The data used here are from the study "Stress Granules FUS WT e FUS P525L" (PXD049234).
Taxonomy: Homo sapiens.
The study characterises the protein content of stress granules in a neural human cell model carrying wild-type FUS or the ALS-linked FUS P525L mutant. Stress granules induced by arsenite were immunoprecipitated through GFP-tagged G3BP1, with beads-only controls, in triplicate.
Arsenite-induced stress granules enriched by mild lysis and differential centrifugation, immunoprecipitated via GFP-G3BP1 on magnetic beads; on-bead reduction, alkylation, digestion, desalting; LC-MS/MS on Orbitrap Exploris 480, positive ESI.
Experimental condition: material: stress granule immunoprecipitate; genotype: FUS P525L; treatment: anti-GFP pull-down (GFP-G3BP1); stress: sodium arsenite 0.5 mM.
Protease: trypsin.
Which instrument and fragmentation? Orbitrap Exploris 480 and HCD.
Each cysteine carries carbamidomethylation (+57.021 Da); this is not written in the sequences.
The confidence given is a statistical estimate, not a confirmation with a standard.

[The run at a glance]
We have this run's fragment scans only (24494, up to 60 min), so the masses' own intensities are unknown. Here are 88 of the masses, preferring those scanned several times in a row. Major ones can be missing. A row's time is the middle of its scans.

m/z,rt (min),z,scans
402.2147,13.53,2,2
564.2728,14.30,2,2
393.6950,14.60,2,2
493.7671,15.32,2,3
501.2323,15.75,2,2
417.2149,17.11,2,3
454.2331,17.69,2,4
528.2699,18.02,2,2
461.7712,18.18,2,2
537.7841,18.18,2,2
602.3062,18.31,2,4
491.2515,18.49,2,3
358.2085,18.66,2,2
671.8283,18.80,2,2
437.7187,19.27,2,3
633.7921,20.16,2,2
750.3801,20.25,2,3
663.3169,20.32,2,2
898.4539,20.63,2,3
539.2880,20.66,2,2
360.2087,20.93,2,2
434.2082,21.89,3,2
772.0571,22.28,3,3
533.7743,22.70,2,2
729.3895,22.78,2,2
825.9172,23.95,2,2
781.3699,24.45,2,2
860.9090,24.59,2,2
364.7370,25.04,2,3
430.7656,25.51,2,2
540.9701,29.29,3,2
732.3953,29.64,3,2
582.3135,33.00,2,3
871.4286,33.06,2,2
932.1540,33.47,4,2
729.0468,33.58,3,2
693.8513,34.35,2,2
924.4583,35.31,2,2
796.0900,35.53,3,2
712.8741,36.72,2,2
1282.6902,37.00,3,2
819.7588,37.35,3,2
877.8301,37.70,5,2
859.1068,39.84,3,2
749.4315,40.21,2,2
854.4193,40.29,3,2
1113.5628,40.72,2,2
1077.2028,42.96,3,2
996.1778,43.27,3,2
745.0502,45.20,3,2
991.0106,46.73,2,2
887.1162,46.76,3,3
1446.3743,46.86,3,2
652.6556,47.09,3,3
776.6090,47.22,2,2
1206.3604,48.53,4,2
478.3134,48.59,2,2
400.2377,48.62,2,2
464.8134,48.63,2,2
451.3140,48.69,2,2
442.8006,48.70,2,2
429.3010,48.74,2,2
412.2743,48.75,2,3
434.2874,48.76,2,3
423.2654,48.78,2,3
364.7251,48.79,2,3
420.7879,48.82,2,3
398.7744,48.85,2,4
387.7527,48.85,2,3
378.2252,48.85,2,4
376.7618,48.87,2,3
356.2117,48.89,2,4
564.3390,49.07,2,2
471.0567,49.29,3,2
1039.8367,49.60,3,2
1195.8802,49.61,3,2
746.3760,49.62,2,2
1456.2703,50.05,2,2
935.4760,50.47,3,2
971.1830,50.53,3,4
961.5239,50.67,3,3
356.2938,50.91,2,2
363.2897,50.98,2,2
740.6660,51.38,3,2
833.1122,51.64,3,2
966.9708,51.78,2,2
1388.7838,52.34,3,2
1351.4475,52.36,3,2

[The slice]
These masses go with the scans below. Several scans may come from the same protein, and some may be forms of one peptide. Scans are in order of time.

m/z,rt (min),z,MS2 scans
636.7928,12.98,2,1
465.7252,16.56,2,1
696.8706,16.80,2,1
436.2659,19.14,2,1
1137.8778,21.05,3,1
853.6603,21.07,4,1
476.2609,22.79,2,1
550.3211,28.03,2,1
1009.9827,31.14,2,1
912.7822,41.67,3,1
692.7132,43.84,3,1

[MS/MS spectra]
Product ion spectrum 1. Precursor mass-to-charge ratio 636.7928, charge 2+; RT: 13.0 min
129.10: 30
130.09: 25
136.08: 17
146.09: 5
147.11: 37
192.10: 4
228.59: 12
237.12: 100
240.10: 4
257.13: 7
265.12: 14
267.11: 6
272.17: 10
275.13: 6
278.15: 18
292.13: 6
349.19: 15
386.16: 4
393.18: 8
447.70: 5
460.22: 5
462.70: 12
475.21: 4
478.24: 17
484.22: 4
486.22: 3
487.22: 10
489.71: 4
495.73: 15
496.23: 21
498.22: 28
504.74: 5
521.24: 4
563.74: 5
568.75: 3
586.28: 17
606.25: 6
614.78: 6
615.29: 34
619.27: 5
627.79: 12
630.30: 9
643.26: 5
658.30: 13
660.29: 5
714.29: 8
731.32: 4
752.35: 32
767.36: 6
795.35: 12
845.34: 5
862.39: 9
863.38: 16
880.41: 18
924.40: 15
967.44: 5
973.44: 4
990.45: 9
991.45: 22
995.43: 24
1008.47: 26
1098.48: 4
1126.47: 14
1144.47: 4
Likeliest peptide: TYQQHHEAMK (0.99)
Explained peaks: a2 = 237.12, y1 = 147.11, y5 = 615.29, y6 = 752.35, y1-H2O = 129.10, b8++ = 498.22, y8 = 1008.47, y1-NH3 = 130.09, b8 = 995.43, y8-NH3 = 991.45, y8-NH3++ = 496.23, y7 = 880.41, y2 = 278.15, imm(Y) = 136.08, y4 = 478.24, y9++ = 586.28, y7-NH3 = 863.38, y3 = 349.19, y8-H2O++ = 495.73, b7 = 924.40, b2 = 265.12, b9 = 1126.47, b5 = 658.30, precursor-H2O++ = 627.79, b7++ = 462.70, b6 = 795.35, y8-H2O = 990.45, a5 = 630.30, b3 = 393.18, int. QQ = 257.13, a6 = 767.36, int. HE = 267.11, int. HH = 275.13, int. YQ = 292.13, y8++ = 504.74, a8 = 967.44, b9++ = 563.74, y4-H2O = 460.22, b8-NH3++ = 489.71, a9 = 1098.48, int. HHEA = 475.21, b4 = 521.24

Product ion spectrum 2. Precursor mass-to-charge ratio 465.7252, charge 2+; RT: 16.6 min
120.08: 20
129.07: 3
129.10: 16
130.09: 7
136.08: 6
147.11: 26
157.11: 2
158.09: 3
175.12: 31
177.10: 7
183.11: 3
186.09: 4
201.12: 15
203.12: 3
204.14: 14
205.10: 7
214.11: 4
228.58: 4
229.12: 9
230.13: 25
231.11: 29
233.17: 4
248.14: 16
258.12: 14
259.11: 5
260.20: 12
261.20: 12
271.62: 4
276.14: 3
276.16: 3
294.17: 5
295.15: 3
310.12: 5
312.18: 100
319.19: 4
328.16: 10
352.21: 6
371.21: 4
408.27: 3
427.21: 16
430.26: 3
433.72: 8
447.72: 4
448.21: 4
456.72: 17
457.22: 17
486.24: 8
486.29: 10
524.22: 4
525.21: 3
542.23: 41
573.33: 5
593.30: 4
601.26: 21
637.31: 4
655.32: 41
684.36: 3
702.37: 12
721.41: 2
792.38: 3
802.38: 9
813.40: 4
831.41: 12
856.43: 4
Likeliest peptide: QFLDDHR (0.99)
Explained peaks: y2 = 312.18, y5 = 655.32, y4 = 542.23, y1 = 175.12, b5-H2O = 601.26, imm(F) = 120.08, precursor-H2O++ = 456.72, precursor-NH3++ = 457.22, y3 = 427.21, a2 = 248.14, int. LD-CO = 201.12, b2-H2O = 258.12, y5++ = 328.16, int. LD = 229.12, y6 = 802.38, b4-H2O = 486.24, b2-NH3 = 259.11, y2-H2O = 294.17, y4++ = 271.62, b3-H2O = 371.21, y5-H2O = 637.31, y4-H2O = 524.22, y2-NH3 = 295.15, b2 = 276.14, y4-NH3 = 525.21, y1-NH3 = 158.09, y1-H2O = 157.11

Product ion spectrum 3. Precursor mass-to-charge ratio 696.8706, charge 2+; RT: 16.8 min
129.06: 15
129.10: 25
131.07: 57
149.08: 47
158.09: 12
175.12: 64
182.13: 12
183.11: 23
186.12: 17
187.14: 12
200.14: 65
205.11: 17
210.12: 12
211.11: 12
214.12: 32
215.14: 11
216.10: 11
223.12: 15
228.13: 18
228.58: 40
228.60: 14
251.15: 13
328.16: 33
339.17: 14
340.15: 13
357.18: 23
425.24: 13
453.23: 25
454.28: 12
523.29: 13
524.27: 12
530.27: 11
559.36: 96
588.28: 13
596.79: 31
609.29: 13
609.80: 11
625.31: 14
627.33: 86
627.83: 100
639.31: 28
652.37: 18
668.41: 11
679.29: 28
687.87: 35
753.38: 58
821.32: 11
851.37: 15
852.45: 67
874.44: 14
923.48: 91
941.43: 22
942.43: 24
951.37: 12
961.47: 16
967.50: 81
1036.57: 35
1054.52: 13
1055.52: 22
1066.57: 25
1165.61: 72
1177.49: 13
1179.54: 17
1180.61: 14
Likeliest peptide: QVEIAVQNAHQR (0.99)
Explained peaks: y8 = 923.48, y10 = 1165.61, y7 = 852.45, a2 = 200.14, y1 = 175.12, y6 = 753.38, precursor-H2O++ = 687.87, y9 = 1036.57, b4-NH3 = 453.23, b3 = 357.18, b2 = 228.13, y5 = 625.31, b3-H2O = 339.17, b3-NH3 = 340.15, b5-H2O = 523.29, b5-NH3 = 524.27, b2-NH3 = 211.11, y1-NH3 = 158.09, b2-H2O = 210.12

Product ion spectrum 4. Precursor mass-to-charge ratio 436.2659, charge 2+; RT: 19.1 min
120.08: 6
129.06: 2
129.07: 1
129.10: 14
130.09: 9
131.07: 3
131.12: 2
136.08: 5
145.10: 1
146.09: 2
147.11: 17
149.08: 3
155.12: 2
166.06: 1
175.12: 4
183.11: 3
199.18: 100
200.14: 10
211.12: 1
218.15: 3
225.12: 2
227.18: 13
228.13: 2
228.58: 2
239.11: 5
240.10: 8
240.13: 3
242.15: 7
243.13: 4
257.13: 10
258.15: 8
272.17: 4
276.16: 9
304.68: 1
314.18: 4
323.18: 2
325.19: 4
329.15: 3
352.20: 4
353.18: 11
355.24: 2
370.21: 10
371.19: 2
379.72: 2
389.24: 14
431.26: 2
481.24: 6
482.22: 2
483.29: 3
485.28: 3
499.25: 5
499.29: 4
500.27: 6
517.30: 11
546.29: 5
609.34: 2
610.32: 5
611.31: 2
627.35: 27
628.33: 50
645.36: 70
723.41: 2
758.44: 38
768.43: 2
Likeliest peptide: LIQQLEK (0.99)
Explained peaks: a2 = 199.18, y5 = 645.36, y5-NH3 = 628.33, y6 = 758.44, y5-H2O = 627.35, y1 = 147.11, y3 = 389.24, y1-H2O = 129.10, b2 = 227.18, int. QLE-H2O = 353.18, y4 = 517.30, int. QQ = 257.13, int. IQQ = 370.21, y2 = 276.16, y1-NH3 = 130.09, y2-H2O = 258.15, int. IQ = 242.15, y4-NH3 = 500.27, int. QQLE = 499.25, int. LE = 243.13, y4-H2O = 499.29, y5-H2O++ = 314.18, b4 = 483.29, y6++ = 379.72, b3 = 355.24, int. QLE = 371.19, y5++ = 323.18, int. LE-H2O = 225.12

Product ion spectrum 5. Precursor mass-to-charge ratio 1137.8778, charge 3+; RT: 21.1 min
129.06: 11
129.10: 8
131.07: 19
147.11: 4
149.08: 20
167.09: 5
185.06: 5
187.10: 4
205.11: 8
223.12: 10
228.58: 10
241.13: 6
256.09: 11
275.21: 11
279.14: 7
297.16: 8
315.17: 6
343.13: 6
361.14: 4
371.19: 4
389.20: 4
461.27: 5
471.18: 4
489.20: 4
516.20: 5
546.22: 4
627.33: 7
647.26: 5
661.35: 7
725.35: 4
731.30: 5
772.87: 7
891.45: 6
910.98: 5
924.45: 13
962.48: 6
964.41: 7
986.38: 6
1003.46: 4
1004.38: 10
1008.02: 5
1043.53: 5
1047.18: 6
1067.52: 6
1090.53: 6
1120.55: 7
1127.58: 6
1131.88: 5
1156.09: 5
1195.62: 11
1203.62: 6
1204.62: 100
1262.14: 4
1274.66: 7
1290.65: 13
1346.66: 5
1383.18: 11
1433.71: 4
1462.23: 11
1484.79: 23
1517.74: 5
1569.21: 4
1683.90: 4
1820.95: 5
Likeliest peptide: DSASQGTGQGDPGPAAGHHAQPLALQATEAEADKK (0.99)
Explained peaks: y24++ = 1204.62, y14 = 1484.79, y26++ = 1290.65, y30++ = 1462.23, y28++ = 1383.18, b3-H2O = 256.09, y24-H2O++ = 1195.62, y2 = 275.21, b11 = 1004.38, y1-H2O = 129.10, int. AQP = 297.16, y6 = 661.35, y12 = 1274.66, b21++ = 964.41, y8 = 891.45, y22++ = 1127.58, b11-H2O = 986.38, y10 = 1090.53, y9 = 962.48, b4-H2O = 343.13, y11 = 1203.62, int. ADK = 315.17, y19++ = 1008.02, y20++ = 1043.53, y17++ = 910.98, y31-NH3++ = 1517.74, y4 = 461.27, b7 = 647.26, y17 = 1820.95, b2-H2O = 185.06, y23++ = 1156.09, precursor-H2O+++ = 1131.88, y16 = 1683.90, y29++ = 1433.71, y25++ = 1262.14, b5 = 489.20, b6 = 546.22, b4 = 361.14, b33++ = 1569.21, b5-H2O = 471.18, y1 = 147.11

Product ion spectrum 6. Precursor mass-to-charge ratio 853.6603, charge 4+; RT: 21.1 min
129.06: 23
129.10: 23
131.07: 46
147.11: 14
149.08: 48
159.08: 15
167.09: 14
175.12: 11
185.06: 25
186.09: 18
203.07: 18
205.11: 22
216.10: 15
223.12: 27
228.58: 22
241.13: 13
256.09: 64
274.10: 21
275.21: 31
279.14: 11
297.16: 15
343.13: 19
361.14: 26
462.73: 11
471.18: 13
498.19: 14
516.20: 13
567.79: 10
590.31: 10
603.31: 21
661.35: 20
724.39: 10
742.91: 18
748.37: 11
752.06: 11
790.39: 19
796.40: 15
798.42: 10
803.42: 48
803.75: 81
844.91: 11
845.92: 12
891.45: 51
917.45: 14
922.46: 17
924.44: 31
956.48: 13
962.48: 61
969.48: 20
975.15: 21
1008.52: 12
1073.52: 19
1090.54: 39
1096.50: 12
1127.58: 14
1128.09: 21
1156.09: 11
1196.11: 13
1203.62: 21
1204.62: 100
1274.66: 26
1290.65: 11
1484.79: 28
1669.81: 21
Same neutral mass as scan 5, at another charge and at about the same time. Shared peaks include that scan's y10, y11, y12, y14, y22++, y23++, y24++ and y26++.
Likeliest peptide: DSASQGTGQGDPGPAAGHHAQPLALQATEAEADKK (0.99)
Explained peaks: y24++ = 1204.62, y24+++ iso1 = 803.75, b3-H2O = 256.09, y9 = 962.48, y8 = 891.45, y24+++ = 803.42, y10 = 1090.54, y2 = 275.21, y14 = 1484.79, b4 = 361.14, y12 = 1274.66, b2-H2O = 185.06, y1-H2O = 129.10, y22++ iso1 = 1128.09, y11 = 1203.62, y30+++ = 975.15, b3 = 274.10, y6 = 661.35, y7 = 790.39, b4-H2O = 343.13, y10-NH3 = 1073.52, y14++ = 742.91, int. QG = 186.09, b2 = 203.07, y28+++ = 922.46, int. AQP = 297.16, int. SQ = 216.10, int. SA = 159.08, y1 = 147.11, y22++ = 1127.58, b5-H2O = 471.18, y24-NH3++ = 1196.11, b24-NH3++ = 1096.50, y22+++ = 752.06, y26++ = 1290.65, y23++ = 1156.09, y5 = 590.31, y15-NH3++ = 798.42

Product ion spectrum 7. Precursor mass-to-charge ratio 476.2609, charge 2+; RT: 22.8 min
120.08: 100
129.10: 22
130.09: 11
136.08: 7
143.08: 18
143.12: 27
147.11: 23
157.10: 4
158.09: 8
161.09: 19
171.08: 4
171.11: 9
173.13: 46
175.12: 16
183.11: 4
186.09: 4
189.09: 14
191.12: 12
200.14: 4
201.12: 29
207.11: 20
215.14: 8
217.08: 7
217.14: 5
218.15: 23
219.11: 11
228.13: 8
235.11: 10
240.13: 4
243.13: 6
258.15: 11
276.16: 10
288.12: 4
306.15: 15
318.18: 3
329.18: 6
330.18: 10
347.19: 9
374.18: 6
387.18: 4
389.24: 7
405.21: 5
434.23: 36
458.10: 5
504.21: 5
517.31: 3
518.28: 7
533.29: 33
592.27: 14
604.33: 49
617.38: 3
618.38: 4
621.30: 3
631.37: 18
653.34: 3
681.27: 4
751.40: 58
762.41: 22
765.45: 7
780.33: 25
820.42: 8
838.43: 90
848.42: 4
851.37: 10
Likeliest peptide: ISFAVSEAK (0.99)
Explained peaks: imm(F) = 120.08, y8 = 838.43, y7 = 751.40, y6 = 604.33, a2 = 173.13, y4 = 434.23, y5 = 533.29, b2 = 201.12, int. AV-CO = 143.12, y1 = 147.11, y2 = 218.15, y1-H2O = 129.10, int. SF-CO = 207.11, int. SFA = 306.15, int. SE-CO = 189.09, int. FA-CO = 191.12, int. FA = 219.11, y5-H2O++ = 258.15, y1-NH3 = 130.09, int. SF = 235.11, b3-H2O = 330.18, int. AV = 171.11, y3 = 347.19, y8-H2O = 820.42, int. SE = 217.08, y3-H2O = 329.18, int. SFAV = 405.21, b2-H2O = 183.11, int. SEA = 288.12, int. AVSE = 387.18, y2-H2O = 200.14, int. FAV = 318.18

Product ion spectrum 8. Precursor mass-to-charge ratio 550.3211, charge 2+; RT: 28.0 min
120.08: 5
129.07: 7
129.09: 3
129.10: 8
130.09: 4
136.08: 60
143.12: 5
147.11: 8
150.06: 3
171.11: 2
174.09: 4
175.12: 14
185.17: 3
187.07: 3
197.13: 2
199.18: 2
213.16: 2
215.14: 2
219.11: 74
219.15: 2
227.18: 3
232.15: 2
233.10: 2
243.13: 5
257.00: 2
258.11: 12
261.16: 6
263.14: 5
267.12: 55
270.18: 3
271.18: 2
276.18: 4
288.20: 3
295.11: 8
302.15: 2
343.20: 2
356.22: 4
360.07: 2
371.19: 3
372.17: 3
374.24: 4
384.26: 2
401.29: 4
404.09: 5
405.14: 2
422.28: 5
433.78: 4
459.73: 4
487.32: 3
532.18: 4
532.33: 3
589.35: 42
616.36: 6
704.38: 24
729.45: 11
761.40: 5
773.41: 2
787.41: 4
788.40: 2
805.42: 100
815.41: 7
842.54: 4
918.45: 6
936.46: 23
Likeliest peptide: AGEIIEIINK (0.90)
Explained peaks: b3 = 258.11, y6 = 729.45, y1 = 147.11, y1-H2O = 129.10, b2 = 129.07, y2 = 261.16, y1-NH3 = 130.09, y7 = 842.54, y3 = 374.24, y4 = 487.32, b4 = 371.19, a4 = 343.20

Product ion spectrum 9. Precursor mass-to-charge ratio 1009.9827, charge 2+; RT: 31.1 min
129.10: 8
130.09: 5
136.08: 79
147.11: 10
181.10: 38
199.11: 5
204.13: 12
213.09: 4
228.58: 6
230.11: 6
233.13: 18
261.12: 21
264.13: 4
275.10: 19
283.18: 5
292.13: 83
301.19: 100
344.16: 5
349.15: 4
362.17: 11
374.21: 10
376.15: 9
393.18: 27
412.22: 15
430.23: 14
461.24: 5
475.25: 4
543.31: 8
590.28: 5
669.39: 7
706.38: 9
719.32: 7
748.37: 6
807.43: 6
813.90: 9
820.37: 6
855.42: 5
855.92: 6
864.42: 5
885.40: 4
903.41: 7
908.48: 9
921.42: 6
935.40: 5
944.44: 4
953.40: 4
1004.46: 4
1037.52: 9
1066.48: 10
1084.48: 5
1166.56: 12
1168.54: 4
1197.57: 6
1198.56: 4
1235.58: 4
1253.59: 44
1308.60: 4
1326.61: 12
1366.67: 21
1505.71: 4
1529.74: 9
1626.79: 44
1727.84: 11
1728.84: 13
Likeliest peptide: YQTPYLSEETTYLEPGK (0.99)
Explained peaks: y3 = 301.19, b2 = 292.13, imm(Y) = 136.08, y11 = 1253.59, y14 = 1626.79, int. TP-H2O = 181.10, b3 = 393.18, int. PY = 261.12, y12 = 1366.67, b2-NH3 = 275.10, int. PY-CO = 233.13, y4-H2O = 412.22, y4 = 430.23, y15 iso1 = 1728.84, y2 = 204.13, y10 = 1166.56, y15 = 1727.84, int. TPY = 362.17, y1 = 147.11, int. PYL = 374.21, y9 = 1037.52, y13 = 1529.74, y14++ = 813.90, b3-NH3 = 376.15, y6 = 706.38, y8 = 908.48, y1-H2O = 129.10, y5 = 543.31, int. PYLSEE = 719.32, y15-H2O++ iso1 = 855.92, b6-H2O = 748.37, y7 = 807.43, int. QT = 230.11, int. PYLS = 461.24, y3-H2O = 283.18, y15++ = 864.42, int. TPY-H2O = 344.16, y1-NH3 = 130.09, int. TP = 199.11, y15-H2O++ = 855.42, int. PYLSE = 590.28, a2 = 264.13, int. TPYL = 475.25, y11-H2O = 1235.58

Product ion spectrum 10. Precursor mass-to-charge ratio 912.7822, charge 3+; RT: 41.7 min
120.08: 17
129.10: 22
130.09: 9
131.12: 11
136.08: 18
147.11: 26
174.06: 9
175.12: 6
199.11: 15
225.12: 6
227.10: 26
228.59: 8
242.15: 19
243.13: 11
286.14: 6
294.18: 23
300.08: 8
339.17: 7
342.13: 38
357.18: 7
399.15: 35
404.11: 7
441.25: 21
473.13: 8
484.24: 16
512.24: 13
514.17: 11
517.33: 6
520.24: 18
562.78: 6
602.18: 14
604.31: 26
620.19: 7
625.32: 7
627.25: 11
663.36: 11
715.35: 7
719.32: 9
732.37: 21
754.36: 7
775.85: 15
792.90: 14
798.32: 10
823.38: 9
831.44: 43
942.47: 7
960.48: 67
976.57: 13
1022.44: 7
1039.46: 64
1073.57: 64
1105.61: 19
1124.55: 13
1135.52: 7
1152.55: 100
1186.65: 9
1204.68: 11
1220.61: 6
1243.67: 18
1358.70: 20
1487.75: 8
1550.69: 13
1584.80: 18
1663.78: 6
Likeliest peptide: IQNAVHCTDLPEDGLLEVQYFFK (0.99)
Explained peaks: b10 = 1152.55, y7 = 960.48, b9 = 1039.46, y8 = 1073.57, y6 = 831.44, int. PED = 342.13, int. PEDG = 399.15, int. PE = 227.10, y1 = 147.11, y4 = 604.31, y2 = 294.18, y1-H2O = 129.10, y3 = 441.25, y5 = 732.37, y11 = 1358.70, b2 = 242.15, imm(Y) = 136.08, b9++ = 520.24, y10 = 1243.67, y13 = 1584.80, imm(F) = 120.08, int. PE-CO = 199.11, b14++ = 775.85, y13++ = 792.90, a10 = 1124.55, int. PEDGL = 512.24, b14 = 1550.69, int. LE = 243.13, b6 = 663.36, int. HCTD = 514.17, y9 = 1186.65, b7 = 823.38, y1-NH3 = 130.09, y12 = 1487.75, y5-NH3 = 715.35, b9-NH3 = 1022.44, int. EVQ = 357.18, b3-NH3 = 339.17, int. PEDGLL = 625.32, b10-NH3 = 1135.52, y7-H2O = 942.47, b15 = 1663.78, int. DGL = 286.14, b2-NH3 = 225.12

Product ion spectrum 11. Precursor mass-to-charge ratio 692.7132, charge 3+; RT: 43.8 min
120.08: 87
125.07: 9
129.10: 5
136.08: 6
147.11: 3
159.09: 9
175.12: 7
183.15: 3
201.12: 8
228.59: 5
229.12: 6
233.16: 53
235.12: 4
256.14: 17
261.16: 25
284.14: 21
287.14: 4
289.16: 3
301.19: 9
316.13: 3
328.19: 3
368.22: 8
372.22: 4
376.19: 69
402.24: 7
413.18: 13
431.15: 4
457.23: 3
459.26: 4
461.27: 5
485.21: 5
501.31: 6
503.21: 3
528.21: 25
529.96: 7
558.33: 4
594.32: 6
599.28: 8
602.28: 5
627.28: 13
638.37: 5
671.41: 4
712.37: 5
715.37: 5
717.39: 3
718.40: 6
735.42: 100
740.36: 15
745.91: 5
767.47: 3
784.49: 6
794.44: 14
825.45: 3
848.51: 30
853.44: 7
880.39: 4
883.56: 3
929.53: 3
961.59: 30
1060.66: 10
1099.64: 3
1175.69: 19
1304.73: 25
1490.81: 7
Likeliest peptide: FLDLPWEDVLLPHVLNR (0.99)
Explained peaks: y6 = 735.42, imm(F) = 120.08, b3 = 376.19, a2 = 233.16, y8 = 961.59, y7 = 848.51, int. PWED = 528.21, y11 = 1304.73, b2 = 261.16, int. PW = 284.14, y10 = 1175.69, int. PW-CO = 256.14, int. PWEDVL = 740.36, y13++ = 794.44, int. PWEDV = 627.28, int. PWE = 413.18, y9 = 1060.66, imm(W) = 159.09, int. LD-CO = 201.12, y6++ = 368.22, y1 = 175.12, y12 = 1490.81, y3 = 402.24, y6-NH3 = 718.40, y4 = 501.31, int. LD = 229.12, y12++ = 745.91, y5 = 638.37, int. WED = 431.15, int. PH = 235.12, int. WE = 316.13, y2 = 289.16, int. EDVL = 457.23, int. DVL = 328.19

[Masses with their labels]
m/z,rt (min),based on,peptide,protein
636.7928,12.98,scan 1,TYQQHHEAMK,CEP152
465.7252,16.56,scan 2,QFLDDHR,CEP152
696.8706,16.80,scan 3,QVEIAVQNAHQR,CEP152
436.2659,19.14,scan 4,LIQQLEK,CEP152 (or a close relative)
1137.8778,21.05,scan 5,DSASQGTGQGDPGPAAGHHAQPLALQATEAEADKK,CEP152
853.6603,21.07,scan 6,DSASQGTGQGDPGPAAGHHAQPLALQATEAEADKK,CEP152
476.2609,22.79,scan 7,ISFAVSEAK,CEP152
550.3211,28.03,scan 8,AGEIIEIINK,NME7
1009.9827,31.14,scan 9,YQTPYLSEETTYLEPGK,CEP152
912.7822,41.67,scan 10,IQNAVHCTDLPEDGLLEVQYFFK,NME7
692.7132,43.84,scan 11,FLDLPWEDVLLPHVLNR,FBXL15

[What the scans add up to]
- Scans 1, 2, 3, 4, 5, 6, 7 and 9: 7 peptides of Centrosomal protein of 152 kDa (CEP152, O94986). These scans cover residues 677-686, 765-771, 854-865, 899-907, 981-987, 1124-1158 and 1635-1651 of its 1710 residues. 1 of the peptides could also come from a close relative.
- Scans 8 and 10: 2 peptides of Nucleoside diphosphate kinase homolog 7 (NME7, Q9Y5B8). These scans cover residues 106-115 and 350-372 of its 376 residues.